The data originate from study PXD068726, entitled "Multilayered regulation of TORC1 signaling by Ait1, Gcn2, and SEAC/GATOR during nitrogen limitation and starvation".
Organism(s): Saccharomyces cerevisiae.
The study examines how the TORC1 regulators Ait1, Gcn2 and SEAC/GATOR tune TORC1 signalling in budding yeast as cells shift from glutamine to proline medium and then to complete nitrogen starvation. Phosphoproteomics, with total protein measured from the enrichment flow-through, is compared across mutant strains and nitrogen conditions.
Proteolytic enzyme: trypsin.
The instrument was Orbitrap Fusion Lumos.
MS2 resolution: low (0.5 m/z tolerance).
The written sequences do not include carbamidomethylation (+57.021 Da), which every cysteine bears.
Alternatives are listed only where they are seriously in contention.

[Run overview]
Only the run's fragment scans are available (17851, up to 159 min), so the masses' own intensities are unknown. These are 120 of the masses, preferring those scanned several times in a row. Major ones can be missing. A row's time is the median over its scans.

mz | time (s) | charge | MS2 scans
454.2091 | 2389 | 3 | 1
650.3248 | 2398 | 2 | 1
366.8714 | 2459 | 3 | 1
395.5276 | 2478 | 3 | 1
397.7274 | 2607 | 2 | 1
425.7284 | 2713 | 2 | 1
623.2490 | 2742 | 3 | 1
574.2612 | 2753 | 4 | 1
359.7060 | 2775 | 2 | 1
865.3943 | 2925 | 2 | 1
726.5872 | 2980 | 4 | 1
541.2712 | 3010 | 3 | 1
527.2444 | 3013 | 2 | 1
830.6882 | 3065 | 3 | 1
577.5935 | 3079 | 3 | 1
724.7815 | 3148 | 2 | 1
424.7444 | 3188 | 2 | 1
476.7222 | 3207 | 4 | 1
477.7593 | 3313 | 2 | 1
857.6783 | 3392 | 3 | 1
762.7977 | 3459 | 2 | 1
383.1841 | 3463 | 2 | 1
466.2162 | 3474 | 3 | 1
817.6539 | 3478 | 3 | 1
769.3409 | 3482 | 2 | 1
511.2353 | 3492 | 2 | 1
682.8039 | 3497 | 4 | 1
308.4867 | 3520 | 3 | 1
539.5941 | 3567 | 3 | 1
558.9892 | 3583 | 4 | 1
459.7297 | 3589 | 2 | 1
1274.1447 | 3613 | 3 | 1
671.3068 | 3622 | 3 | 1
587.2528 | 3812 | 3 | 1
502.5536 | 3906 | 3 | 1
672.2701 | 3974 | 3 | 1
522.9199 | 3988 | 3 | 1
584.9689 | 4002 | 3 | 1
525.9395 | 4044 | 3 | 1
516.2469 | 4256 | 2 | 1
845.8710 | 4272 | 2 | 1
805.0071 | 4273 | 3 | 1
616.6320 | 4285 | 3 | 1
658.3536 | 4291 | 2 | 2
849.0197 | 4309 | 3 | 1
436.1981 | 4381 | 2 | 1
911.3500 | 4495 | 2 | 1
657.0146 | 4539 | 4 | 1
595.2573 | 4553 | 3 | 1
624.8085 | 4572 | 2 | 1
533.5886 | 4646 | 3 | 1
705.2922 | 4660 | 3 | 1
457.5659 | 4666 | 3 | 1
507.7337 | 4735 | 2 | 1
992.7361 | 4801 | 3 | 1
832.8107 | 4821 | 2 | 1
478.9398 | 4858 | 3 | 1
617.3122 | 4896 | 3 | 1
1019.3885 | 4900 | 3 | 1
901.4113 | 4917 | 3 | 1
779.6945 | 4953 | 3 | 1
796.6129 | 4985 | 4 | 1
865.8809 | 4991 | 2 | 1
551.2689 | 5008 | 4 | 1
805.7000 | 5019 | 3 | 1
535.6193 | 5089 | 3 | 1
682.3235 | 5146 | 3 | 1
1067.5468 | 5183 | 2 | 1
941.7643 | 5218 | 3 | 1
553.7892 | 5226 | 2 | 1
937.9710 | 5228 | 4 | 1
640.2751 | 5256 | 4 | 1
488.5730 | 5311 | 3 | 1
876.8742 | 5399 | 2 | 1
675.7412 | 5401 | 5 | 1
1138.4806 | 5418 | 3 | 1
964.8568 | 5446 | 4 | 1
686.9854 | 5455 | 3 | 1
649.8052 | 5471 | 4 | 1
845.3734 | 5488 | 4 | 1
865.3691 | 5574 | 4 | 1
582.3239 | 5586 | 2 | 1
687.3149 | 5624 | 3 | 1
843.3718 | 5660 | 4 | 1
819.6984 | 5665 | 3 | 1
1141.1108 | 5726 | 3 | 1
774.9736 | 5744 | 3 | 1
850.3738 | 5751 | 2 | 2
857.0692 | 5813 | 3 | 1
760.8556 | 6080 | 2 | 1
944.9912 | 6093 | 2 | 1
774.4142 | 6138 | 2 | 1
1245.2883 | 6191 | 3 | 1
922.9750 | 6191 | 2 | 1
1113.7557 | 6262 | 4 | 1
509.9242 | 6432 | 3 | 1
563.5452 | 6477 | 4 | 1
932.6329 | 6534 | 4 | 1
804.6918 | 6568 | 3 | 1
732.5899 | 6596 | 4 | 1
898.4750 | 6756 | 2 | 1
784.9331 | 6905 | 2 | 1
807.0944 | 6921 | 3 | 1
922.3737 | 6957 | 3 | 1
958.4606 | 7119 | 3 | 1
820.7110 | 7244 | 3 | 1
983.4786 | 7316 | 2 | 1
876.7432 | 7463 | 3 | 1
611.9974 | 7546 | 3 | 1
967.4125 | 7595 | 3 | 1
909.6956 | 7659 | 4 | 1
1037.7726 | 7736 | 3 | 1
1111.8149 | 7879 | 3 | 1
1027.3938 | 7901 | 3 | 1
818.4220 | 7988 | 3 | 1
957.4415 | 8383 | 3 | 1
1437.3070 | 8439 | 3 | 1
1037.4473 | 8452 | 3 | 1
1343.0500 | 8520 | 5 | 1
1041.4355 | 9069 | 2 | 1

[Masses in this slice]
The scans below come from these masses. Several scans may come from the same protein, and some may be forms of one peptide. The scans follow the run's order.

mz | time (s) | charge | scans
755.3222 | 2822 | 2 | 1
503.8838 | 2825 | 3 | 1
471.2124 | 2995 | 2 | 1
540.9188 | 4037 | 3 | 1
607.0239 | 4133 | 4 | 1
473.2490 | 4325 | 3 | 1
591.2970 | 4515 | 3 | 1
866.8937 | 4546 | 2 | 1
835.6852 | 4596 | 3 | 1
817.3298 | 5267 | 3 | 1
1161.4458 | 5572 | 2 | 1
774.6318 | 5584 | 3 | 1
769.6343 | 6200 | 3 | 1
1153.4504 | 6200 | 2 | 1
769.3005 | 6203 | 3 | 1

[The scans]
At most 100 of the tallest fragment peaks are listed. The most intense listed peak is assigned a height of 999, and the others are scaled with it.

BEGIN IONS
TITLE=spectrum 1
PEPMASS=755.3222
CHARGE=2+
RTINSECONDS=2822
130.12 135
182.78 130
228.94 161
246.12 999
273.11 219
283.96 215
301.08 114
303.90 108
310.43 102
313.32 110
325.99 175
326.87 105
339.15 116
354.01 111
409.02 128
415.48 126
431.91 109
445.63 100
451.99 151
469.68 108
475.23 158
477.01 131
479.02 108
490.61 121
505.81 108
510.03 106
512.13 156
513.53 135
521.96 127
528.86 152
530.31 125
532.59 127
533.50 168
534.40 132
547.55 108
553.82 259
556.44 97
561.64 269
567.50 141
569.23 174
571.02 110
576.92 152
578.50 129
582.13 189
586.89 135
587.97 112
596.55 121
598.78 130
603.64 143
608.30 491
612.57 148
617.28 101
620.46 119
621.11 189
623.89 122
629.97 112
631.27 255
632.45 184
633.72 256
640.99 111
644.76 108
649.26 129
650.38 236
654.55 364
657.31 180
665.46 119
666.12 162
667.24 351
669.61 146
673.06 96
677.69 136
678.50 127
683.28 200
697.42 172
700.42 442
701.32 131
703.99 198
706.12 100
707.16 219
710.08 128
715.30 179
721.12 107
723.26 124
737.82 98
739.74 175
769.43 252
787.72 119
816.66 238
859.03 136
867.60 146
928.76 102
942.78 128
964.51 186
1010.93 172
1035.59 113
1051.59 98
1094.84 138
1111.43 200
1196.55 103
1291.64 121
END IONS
Best hit: NWNNNS[Phospho]PKNDAR, 0.99
Protein: Protein SIC1 (SIC1, P38634)
Marked peaks:
y2	246.12
y4	475.23
y6	700.42
b2	301.08
y7-H3PO4	769.43
y10-H3PO4	1111.43
b2-NH3	283.96
b4-NH3	512.13
b9-H3PO4	1051.59
a2	273.11
y6 isotope	701.32

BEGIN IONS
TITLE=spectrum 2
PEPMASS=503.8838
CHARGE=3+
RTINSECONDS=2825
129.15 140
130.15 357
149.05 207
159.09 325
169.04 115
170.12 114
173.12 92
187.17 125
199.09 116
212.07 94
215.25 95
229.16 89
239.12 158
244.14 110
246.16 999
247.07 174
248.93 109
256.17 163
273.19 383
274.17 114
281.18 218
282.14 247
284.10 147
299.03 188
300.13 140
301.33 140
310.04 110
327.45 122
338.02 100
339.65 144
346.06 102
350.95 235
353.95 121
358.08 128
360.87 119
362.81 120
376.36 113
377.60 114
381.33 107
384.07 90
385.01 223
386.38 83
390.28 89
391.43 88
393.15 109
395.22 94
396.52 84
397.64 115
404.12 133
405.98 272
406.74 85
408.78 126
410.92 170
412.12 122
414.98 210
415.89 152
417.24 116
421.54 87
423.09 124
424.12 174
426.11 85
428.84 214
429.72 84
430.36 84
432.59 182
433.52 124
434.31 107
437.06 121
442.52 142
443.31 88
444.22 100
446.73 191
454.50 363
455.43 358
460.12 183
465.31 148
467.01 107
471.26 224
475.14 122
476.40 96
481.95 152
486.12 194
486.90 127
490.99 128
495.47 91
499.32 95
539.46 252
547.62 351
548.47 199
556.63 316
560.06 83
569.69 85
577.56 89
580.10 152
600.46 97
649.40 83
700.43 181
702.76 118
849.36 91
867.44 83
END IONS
The same neutral mass as scan 1, at another charge and at about the same time. Shared peaks include scan 1's y2, y4 and y6.
Best hit: NWNNNS[Phospho]PKNDAR, 0.95
Protein: Protein SIC1 (SIC1, P38634)
Marked peaks:
y2	246.16
y4	475.14
y6	700.43
y6++	350.95
y7	867.44
b7++	454.50
y10-H3PO4++	556.63
a2	273.19
Imm-W	159.09

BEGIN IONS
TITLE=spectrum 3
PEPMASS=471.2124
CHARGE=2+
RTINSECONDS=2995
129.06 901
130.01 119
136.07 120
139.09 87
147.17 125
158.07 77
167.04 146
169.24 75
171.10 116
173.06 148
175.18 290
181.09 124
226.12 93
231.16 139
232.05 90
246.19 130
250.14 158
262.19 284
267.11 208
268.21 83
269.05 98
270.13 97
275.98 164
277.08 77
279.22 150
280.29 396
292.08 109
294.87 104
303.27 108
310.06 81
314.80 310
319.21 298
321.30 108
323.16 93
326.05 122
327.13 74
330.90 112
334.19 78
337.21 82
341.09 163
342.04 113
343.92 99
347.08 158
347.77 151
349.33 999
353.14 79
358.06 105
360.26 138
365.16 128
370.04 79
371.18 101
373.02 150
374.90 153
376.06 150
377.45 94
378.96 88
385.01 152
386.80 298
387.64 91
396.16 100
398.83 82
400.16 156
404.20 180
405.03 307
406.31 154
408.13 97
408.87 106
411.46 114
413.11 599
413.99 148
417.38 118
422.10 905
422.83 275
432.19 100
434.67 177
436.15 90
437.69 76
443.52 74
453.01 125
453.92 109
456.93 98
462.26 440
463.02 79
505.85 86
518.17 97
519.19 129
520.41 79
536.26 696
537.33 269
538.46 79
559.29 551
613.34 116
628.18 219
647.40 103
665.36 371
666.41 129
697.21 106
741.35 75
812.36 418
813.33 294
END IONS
Best hit: QSS[Phospho]PLSSR, 0.75; else QS[Phospho]SPLSSR, 0.20
Localization is not certain.
Protein: Target of rapamycin complex 2 subunit TSC11 (TSC11, P40061)
Marked peaks for the leading candidate:
y1	175.18
y2	262.19
y3	349.33
y5	559.29
y5++	280.29
y7	813.33
y1-NH3	158.07
y6-H3PO4++	314.80
b3-H2O	365.16
parent-H3PO4++	422.10

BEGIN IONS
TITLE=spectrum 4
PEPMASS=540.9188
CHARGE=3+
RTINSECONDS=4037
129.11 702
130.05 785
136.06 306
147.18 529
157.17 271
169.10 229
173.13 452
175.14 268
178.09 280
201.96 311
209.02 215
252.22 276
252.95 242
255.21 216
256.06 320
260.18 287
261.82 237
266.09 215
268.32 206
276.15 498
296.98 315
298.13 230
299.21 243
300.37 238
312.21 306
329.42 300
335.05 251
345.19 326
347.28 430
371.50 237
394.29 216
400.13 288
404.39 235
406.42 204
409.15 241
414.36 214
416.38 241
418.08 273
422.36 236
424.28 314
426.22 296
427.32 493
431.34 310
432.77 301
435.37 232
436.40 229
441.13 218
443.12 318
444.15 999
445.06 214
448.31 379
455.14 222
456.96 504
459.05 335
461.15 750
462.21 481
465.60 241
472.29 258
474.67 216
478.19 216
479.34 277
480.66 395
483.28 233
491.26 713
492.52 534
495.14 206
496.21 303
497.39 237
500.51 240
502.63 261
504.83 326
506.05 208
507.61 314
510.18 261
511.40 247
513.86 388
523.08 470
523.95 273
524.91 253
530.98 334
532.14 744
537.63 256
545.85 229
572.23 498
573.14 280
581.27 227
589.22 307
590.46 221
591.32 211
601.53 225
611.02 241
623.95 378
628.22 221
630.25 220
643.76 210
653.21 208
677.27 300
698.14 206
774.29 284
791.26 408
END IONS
Best hit: KFSVS[Phospho]SNDSQNSLK, 0.55; else KFS[Phospho]VSSNDSQNSLK, 0.25; else KFSVSS[Phospho]NDSQNSLK, 0.15
Localization is not certain.
Protein: Nucleus-vacuole junction protein 2 (NVJ2, Q06833)
Marked peaks for the leading candidate:
y1	147.18
y2	260.18
y3	347.28
y4	461.15
y5	589.22
y7	791.26
b2	276.15
y1-H2O	129.11
b8-H3PO4++	424.28

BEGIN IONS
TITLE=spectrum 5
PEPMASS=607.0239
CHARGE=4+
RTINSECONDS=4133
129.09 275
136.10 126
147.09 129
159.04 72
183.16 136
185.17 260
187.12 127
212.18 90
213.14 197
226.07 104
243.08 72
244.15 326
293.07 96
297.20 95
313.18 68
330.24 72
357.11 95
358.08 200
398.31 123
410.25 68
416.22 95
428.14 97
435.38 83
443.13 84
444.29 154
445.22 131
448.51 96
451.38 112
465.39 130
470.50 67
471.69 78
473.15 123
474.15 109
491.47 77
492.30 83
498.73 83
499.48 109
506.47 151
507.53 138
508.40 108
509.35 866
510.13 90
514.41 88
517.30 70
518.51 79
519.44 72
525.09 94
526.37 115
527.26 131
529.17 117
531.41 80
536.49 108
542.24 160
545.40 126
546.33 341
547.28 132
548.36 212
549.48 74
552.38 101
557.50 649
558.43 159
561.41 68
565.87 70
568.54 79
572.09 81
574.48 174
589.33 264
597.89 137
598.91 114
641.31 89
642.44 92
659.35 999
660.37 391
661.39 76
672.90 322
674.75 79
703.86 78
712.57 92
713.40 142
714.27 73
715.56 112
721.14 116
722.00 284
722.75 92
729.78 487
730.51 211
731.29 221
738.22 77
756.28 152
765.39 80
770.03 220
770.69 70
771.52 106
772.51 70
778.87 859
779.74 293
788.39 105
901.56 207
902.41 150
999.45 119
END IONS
Best hit: KNDDS[Phospho]ADERESDNPILTSNPK, 0.80; else KNDDSADERES[Phospho]DNPILTSNPK, 0.20
Localization is not certain.
Protein: Nucleus-vacuole junction protein 2 (NVJ2, Q06833)
Marked peaks for the leading candidate:
y1	147.09
y2	244.15
y5	546.33
y6	659.35
b2	243.08
b4	473.15
b12++	722.00
b13++	778.87
y1-H2O	129.09
y6-H2O	641.31
b5-H3PO4	542.24
b12-H3PO4++	672.90
b13-H3PO4++	729.78
b2-NH3 or y2-H2O	226.07
b3 or y3	358.08
y5 isotope	547.28
y6 isotope	660.37

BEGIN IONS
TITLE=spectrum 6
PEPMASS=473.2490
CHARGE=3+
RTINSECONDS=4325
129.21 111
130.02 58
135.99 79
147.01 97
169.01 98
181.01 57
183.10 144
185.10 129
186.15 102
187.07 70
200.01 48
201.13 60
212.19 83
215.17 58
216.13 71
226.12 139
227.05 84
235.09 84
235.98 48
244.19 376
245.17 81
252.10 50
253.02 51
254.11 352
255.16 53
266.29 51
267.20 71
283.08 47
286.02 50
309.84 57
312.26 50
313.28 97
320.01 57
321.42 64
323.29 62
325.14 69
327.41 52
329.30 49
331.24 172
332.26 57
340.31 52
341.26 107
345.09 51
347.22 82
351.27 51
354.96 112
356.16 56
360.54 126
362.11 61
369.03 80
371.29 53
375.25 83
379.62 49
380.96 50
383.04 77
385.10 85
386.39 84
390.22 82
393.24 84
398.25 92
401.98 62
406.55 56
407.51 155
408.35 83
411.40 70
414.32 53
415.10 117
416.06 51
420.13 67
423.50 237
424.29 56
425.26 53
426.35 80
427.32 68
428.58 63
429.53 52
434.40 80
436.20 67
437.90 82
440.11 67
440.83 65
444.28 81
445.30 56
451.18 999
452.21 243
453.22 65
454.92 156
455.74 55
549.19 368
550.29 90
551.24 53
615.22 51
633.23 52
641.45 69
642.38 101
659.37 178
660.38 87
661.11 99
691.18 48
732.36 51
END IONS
Best hit: RPS[Phospho]QPLNTLSPK, 0.75; else RPSQPLNT[Phospho]LSPK, 0.25
Localization is not certain.
Protein: Nucleus-vacuole junction protein 2 (NVJ2, Q06833)
Marked peaks for the leading candidate:
y1	147.01
y2	244.19
y4	444.28
y6	659.37
b2	254.11
b4	549.19
y6-NH3	642.38
b4-H3PO4	451.18
a3	393.24
y3 or b6-H3PO4++	331.24
y8-H2O++ or y4-H2O	426.35
b4-H3PO4 isotope	452.21
b4 isotope	550.29
y6 isotope	660.38

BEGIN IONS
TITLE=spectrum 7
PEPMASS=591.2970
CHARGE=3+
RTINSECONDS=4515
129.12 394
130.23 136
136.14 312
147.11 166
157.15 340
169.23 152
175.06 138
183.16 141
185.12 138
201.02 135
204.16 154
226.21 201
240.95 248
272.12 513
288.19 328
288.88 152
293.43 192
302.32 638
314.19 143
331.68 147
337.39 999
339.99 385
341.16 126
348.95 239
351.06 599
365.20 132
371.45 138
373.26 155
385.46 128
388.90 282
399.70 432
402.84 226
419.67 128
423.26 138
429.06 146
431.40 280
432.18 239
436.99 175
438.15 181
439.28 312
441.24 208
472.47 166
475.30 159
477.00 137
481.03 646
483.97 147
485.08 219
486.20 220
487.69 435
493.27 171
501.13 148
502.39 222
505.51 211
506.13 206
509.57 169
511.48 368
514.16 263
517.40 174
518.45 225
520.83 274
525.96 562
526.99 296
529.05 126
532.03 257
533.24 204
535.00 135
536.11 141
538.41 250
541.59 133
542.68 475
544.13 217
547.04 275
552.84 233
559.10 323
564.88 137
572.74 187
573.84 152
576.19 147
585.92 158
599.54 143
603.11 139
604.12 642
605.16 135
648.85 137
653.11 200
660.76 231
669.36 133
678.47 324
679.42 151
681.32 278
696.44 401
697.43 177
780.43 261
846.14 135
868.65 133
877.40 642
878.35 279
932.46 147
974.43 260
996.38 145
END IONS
Best hit: RRS[Phospho]VT[Phospho]NTTPLLTPR, 0.45; else RRSVTNT[Phospho]T[Phospho]PLLTPR, 0.20; else RRS[Phospho]VTNTT[Phospho]PLLTPR, 0.15; else RRSVT[Phospho]NTT[Phospho]PLLTPR, 0.10
Localization is not certain.
Protein: Target of rapamycin complex 2 subunit TSC11 (TSC11, P40061)
Marked peaks for the leading candidate:
y1	175.06
y2	272.12
y3	373.26
y4	486.20
y5	599.54
y6	696.44
y7++	399.70
b5-H3PO4++	331.68
b6-H3PO4++	388.90
b7-H3PO4	877.40
b7-H3PO4++	439.28
a1	129.12
y1-H2O or b2++	157.15
parent-H3PO4+++	559.10
y6 isotope	697.43
b7-H3PO4 isotope	878.35

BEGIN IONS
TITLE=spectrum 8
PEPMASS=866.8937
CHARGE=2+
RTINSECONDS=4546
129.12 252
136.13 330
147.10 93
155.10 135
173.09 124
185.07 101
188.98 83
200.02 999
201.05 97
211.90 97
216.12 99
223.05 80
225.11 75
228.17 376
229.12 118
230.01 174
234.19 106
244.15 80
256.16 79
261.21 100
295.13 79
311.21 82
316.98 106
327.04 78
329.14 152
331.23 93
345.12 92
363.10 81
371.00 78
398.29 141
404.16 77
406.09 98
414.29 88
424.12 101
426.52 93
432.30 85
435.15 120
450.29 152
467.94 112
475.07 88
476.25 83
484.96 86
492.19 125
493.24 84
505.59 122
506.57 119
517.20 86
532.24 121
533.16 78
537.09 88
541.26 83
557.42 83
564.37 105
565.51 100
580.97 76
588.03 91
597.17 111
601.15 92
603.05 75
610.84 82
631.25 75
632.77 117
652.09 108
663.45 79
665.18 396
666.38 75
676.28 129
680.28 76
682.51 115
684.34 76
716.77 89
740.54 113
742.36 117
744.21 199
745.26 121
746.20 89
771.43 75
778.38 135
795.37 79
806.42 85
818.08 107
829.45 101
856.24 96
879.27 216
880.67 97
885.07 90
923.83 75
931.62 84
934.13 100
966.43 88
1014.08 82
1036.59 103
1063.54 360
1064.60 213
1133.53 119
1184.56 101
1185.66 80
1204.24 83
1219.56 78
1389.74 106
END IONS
Best hit: NITS[Phospho]SSPSTITNESSK, 0.40; else NITSSS[Phospho]PSTITNESSK, 0.35; else NITSS[Phospho]SPSTITNESSK, 0.20
Localization is not certain.
Protein: Target of rapamycin complex 2 subunit TSC11 (TSC11, P40061)
Marked peaks for the leading candidate:
y1	147.10
y2	234.19
y4	450.29
y5	564.37
y6	665.18
y7	778.38
y8	879.27
y9	966.43
y10	1063.54
y10++	532.24
b2	228.17
b3	329.14
y1-H2O	129.12
y2-H2O	216.12
y11-NH3	1133.53
y12-H2O	1219.56
b3-H2O	311.21
b4-H3PO4	398.29
b6-H2O	652.09
a2	200.02
parent-H3PO4++	818.08
y6 isotope	666.38
y10 isotope	1064.60

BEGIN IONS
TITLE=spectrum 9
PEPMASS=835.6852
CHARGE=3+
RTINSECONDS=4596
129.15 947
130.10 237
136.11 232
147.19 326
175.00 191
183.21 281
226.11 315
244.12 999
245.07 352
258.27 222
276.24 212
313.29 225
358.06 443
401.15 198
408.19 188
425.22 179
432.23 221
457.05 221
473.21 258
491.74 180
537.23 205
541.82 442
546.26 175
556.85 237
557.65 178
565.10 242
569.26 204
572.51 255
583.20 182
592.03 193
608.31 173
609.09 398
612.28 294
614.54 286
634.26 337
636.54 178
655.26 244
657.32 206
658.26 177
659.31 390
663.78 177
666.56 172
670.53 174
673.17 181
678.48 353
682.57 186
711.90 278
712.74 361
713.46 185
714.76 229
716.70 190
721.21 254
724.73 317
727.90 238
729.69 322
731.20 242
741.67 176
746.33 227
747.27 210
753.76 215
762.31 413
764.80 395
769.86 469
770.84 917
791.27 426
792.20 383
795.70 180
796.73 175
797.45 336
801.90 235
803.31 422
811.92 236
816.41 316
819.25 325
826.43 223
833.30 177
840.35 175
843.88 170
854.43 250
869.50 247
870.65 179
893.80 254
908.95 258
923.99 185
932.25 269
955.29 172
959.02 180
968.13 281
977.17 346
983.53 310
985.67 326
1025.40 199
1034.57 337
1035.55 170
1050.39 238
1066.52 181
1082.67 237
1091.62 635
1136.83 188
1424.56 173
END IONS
Best hit: KNDDS[Phospho]ADERES[Phospho]DNPILTSNPK, 0.99
Protein: Nucleus-vacuole junction protein 2 (NVJ2, Q06833)
Marked peaks:
y1	147.19
y2	244.12
y5	546.26
y6	659.31
y8	869.50
y9	983.53
y14++	840.35
y17+++	678.48
b4	473.21
b8	955.29
b13++	819.25
b15++	923.99
y1-H2O	129.15
y17-H3PO4++	968.13
b12-H3PO4++	712.74
b13-H3PO4++	769.86
y2-H2O or b2-NH3	226.11
y3 or b3	358.06
b11-H3PO4++ or b17-H3PO4+++	655.26
y18+++ or b18+++	716.70
b18-H3PO4++ or y18-H3PO4++	1025.40
parent-H3PO4+++	803.31

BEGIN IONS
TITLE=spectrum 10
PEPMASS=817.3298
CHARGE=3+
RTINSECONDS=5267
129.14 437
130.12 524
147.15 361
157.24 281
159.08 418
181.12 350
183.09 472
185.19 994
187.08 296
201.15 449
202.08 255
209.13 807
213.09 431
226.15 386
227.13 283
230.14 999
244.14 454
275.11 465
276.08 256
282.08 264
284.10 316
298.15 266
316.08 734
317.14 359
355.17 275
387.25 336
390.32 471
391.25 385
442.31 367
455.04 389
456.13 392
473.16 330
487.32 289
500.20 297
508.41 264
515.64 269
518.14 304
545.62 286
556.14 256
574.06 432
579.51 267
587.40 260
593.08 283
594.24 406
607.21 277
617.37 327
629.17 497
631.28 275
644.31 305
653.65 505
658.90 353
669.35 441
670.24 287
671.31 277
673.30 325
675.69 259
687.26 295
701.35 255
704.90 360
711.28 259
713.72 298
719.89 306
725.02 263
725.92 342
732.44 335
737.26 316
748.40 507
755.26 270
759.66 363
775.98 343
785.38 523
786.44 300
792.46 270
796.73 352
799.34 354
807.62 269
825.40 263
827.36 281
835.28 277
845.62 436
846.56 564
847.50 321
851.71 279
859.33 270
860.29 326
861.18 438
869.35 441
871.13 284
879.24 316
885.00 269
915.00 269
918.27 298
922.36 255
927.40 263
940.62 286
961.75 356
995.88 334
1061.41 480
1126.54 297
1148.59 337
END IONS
Best hit: DNVGNSS[Phospho]DTEDM[Oxidation]DEIDVQDKK, 0.50; else DNVGNS[Phospho]SDTEDM[Oxidation]DEIDVQDKK, 0.30; else DNVGNSSDT[Phospho]EDM[Oxidation]DEIDVQDKK, 0.20
Localization is not certain.
Protein: Nucleus-vacuole junction protein 2 (NVJ2, Q06833)
Marked peaks for the leading candidate:
y1	147.15
y3	390.32
y5	617.37
y6	732.44
y7	845.62
y9++	545.62
y18++	1061.41
b2	230.14
b5	500.20
b6	587.40
b8	869.35
y1-H2O	129.14

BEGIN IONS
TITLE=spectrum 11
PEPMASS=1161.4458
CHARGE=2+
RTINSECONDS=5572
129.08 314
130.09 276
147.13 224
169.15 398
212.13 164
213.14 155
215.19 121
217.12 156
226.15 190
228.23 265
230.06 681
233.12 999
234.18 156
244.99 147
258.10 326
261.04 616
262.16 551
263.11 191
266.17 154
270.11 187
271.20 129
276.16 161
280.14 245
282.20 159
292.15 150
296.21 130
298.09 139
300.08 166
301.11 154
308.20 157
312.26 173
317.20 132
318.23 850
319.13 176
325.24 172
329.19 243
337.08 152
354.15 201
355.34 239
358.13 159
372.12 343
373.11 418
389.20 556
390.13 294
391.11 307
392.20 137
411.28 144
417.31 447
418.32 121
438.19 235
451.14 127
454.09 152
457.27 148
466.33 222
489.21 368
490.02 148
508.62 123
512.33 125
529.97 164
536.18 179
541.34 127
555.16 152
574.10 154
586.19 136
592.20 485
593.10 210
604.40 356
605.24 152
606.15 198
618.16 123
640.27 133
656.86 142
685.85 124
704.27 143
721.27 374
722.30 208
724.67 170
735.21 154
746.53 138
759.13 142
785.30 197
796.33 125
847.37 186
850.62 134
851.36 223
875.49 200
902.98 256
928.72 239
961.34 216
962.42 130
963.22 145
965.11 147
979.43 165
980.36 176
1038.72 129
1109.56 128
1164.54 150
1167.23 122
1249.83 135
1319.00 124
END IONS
Best hit: DNVGNS[Phospho]SDTEDM[Oxidation]DEIDVQDK, 0.50; else DNVGNSS[Phospho]DTEDM[Oxidation]DEIDVQDK, 0.25; else DNVGNSSDT[Phospho]EDM[Oxidation]DEIDVQDK, 0.15
Localization is not certain.
Protein: Nucleus-vacuole junction protein 2 (NVJ2, Q06833)
Marked peaks for the leading candidate:
y1	147.13
y4	489.21
y5	604.40
y8	961.34
b2	230.06
b3	329.19
y1-H2O	129.08
b2-H2O	212.13
b3-NH3	312.26
b8-H2O	851.36
a4	358.13
y4 isotope	490.02
y5 isotope	605.24
y8 isotope	962.42

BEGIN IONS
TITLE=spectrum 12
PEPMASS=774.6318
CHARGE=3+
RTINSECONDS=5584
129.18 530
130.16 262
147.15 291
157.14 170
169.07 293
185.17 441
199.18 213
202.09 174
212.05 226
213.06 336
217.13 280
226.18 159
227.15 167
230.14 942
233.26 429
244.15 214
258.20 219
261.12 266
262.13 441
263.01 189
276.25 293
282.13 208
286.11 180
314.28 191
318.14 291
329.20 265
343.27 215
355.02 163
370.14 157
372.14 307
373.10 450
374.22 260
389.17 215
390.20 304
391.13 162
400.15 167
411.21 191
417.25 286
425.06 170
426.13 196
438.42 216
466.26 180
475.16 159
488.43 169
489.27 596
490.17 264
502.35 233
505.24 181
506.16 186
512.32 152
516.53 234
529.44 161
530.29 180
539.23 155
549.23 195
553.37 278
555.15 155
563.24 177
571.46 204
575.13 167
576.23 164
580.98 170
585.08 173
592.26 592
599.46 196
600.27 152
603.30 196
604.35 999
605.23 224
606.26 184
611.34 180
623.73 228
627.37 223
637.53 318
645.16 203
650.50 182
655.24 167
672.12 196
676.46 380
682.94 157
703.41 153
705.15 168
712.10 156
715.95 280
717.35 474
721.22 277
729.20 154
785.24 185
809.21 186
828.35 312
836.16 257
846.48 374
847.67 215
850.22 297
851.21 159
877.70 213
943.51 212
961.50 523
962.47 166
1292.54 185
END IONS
Best hit: DNVGNS[Phospho]SDTEDM[Oxidation]DEIDVQDK, 0.50; else DNVGNSS[Phospho]DTEDM[Oxidation]DEIDVQDK, 0.35; else DNVGNSSDT[Phospho]EDM[Oxidation]DEIDVQDK, 0.10
Localization is not certain.
Protein: Nucleus-vacuole junction protein 2 (NVJ2, Q06833)
Marked peaks for the leading candidate:
y1	147.15
y2	262.13
y3	390.20
y4	489.27
y5	604.35
y6	717.35
y7	846.48
y8	961.50
y14++	828.35
b2	230.14
b3	329.20
y1-H2O	129.18
y2-H2O	244.15
y8-H2O	943.51
b2-H2O	212.05
b2-NH3	213.06
a2	202.09
y4 isotope	490.17
y5 isotope	605.23
y7 isotope	847.67
y8 isotope	962.47

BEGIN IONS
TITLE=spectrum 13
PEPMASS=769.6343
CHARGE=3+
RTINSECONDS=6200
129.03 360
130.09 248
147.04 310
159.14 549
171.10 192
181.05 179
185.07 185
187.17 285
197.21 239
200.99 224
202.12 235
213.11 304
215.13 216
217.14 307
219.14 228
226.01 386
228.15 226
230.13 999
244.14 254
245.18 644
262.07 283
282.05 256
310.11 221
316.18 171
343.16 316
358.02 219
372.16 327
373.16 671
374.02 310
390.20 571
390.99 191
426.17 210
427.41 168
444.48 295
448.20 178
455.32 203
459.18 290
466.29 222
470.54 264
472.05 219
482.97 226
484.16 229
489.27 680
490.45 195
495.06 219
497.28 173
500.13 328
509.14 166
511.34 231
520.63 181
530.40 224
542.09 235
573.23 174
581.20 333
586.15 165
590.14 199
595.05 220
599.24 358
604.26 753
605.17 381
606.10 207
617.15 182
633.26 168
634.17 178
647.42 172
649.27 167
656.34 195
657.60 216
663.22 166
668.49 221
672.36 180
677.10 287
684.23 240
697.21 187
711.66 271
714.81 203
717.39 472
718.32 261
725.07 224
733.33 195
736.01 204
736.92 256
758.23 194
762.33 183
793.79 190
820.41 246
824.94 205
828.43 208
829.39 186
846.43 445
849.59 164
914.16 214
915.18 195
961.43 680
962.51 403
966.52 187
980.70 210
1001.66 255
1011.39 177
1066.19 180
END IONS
Best hit: DNVGNS[Phospho]SDTEDMDEIDVQDK as its M+1 isotope, 0.65; else DNVGNSS[Phospho]DTEDMDEIDVQDK as its M+1 isotope, 0.25; else DNVGNSSDT[Phospho]EDMDEIDVQDK as its M+1 isotope, 0.10
Localization is not certain.
Protein: Nucleus-vacuole junction protein 2 (NVJ2, Q06833)
Marked peaks for the leading candidate:
y1	147.04
y2	262.07
y3	390.20
y4	489.27
y5	604.26
y6	717.39
y7	846.43
y8	961.43
y14++	820.41
b2	230.13
b5	500.13
y1-H2O	129.03
y2-H2O	244.14
y7-H2O	828.43
a2	202.12
parent-H3PO4+++	736.92
y4 isotope	490.45
y5 isotope	605.17
y6 isotope	718.32
y8 isotope	962.51

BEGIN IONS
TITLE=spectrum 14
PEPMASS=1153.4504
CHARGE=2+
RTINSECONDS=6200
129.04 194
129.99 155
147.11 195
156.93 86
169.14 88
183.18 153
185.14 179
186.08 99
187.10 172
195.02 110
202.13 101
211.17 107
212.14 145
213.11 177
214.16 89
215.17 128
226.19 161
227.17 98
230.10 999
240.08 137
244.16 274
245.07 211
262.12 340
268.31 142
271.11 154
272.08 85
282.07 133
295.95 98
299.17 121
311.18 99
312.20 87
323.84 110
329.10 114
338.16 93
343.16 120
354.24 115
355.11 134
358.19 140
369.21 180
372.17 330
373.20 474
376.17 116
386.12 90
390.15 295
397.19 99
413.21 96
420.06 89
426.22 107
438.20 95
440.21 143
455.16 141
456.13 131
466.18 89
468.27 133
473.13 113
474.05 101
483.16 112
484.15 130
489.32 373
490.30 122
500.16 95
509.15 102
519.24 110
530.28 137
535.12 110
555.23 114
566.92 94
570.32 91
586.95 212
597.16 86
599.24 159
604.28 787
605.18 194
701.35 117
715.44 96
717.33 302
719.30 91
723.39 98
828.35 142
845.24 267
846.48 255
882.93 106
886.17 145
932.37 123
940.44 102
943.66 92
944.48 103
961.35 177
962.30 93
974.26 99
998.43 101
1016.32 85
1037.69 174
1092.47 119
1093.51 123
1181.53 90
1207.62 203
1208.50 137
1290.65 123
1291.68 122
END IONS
Best hit: DNVGNSS[Phospho]DTEDMDEIDVQDK, 0.60; else DNVGNSSDT[Phospho]EDMDEIDVQDK, 0.25; else DNVGNS[Phospho]SDTEDMDEIDVQDK, 0.10
Localization is not certain.
Protein: Nucleus-vacuole junction protein 2 (NVJ2, Q06833)
Marked peaks for the leading candidate:
y1	147.11
y2	262.12
y3	390.15
y4	489.32
y5	604.28
y6	717.33
y8	961.35
y9	1092.47
y10	1207.62
y12++	719.30
b2	230.10
b3	329.10
b4	386.12
b5	500.16
y1-H2O	129.04
y2-H2O	244.16
y3-H2O	372.17
y3-NH3	373.20
y7-H2O	828.35
b2-H2O	212.14
b2-NH3	213.11
b3-H2O	311.18
b4-NH3	369.21
b5-NH3	483.16
a2	202.13
a4	358.19
y4 isotope	490.30
y5 isotope	605.18
y8 isotope	962.30
y10 isotope	1208.50

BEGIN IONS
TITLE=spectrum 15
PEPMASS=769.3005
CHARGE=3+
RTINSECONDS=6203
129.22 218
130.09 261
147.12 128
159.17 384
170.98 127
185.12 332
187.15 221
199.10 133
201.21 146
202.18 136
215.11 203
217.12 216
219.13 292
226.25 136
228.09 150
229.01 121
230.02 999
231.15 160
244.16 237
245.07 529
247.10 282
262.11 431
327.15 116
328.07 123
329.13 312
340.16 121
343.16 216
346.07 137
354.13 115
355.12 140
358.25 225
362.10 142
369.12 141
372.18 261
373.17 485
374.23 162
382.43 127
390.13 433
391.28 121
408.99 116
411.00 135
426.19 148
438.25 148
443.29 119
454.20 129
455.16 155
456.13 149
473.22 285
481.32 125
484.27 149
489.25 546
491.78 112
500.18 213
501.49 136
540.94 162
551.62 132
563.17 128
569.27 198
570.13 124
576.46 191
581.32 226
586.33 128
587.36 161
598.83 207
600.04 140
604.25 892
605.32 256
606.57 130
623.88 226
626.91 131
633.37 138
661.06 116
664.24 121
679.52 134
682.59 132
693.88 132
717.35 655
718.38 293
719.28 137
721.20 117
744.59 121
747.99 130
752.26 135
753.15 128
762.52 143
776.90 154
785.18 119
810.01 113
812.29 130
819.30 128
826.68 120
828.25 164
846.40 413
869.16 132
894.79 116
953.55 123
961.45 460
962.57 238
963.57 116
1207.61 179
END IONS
Best hit: DNVGNSS[Phospho]DTEDMDEIDVQDK, 0.55; else DNVGNS[Phospho]SDTEDMDEIDVQDK, 0.40; else DNVGNSSDT[Phospho]EDMDEIDVQDK, 0.05
Localization is not certain.
Protein: Nucleus-vacuole junction protein 2 (NVJ2, Q06833)
Marked peaks for the leading candidate:
y1	147.12
y2	262.11
y3	390.13
y4	489.25
y5	604.25
y6	717.35
y7	846.40
y8	961.45
y8++	481.32
y13++	776.90
b2	230.02
b3	329.13
b5	500.18
b8	869.16
y1-NH3	130.09
y3-H2O	372.18
y3-NH3	373.17
b4-NH3	369.12
y4++ or y2-NH3	245.07
y3-NH3 isotope	374.23
y3 isotope	391.28
y5 isotope	605.32
y6 isotope	718.38
y8 isotope	962.57

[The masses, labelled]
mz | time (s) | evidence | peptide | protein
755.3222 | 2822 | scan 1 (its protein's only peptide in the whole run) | NWNNNS[Phospho]PKNDAR | SIC1 (rests on one peptide)
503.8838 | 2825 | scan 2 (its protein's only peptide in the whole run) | NWNNNS[Phospho]PKNDAR | SIC1 (rests on one peptide)
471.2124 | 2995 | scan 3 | QSS[Phospho]PLSSR (site uncertain) | TSC11
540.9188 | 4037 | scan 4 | KFSVS[Phospho]SNDSQNSLK (site uncertain) | NVJ2
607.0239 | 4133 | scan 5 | KNDDS[Phospho]ADERESDNPILTSNPK (site uncertain) | NVJ2
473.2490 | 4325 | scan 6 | RPS[Phospho]QPLNTLSPK (site uncertain) | NVJ2
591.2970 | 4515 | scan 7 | RRS[Phospho]VT[Phospho]NTTPLLTPR (site uncertain) | TSC11
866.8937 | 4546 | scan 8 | NITS[Phospho]SSPSTITNESSK (site uncertain) | TSC11
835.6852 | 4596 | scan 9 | KNDDS[Phospho]ADERES[Phospho]DNPILTSNPK | NVJ2
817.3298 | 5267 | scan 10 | DNVGNSS[Phospho]DTEDM[Oxidation]DEIDVQDKK (site uncertain) | NVJ2
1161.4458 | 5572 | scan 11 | DNVGNS[Phospho]SDTEDM[Oxidation]DEIDVQDK (site uncertain) | NVJ2
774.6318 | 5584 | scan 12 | DNVGNS[Phospho]SDTEDM[Oxidation]DEIDVQDK (site uncertain) | NVJ2
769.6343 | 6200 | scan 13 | DNVGNS[Phospho]SDTEDMDEIDVQDK as its M+1 isotope (site uncertain) | NVJ2
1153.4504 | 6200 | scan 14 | DNVGNSS[Phospho]DTEDMDEIDVQDK (site uncertain) | NVJ2
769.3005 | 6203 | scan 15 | DNVGNSS[Phospho]DTEDMDEIDVQDK (site uncertain) | NVJ2

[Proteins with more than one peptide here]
- Scans 3, 7 and 8: 3 peptides of Target of rapamycin complex 2 subunit TSC11 (TSC11, P40061). These scans cover residues 9-30 and 45-60 of its 1430 residues.
- Scans 4, 5, 6, 9, 10, 11, 12, 13, 14 and 15: 5 peptides of Nucleus-vacuole junction protein 2 (NVJ2, Q06833). These scans cover residues 616-656, 667-678 and 712-725 of its 770 residues.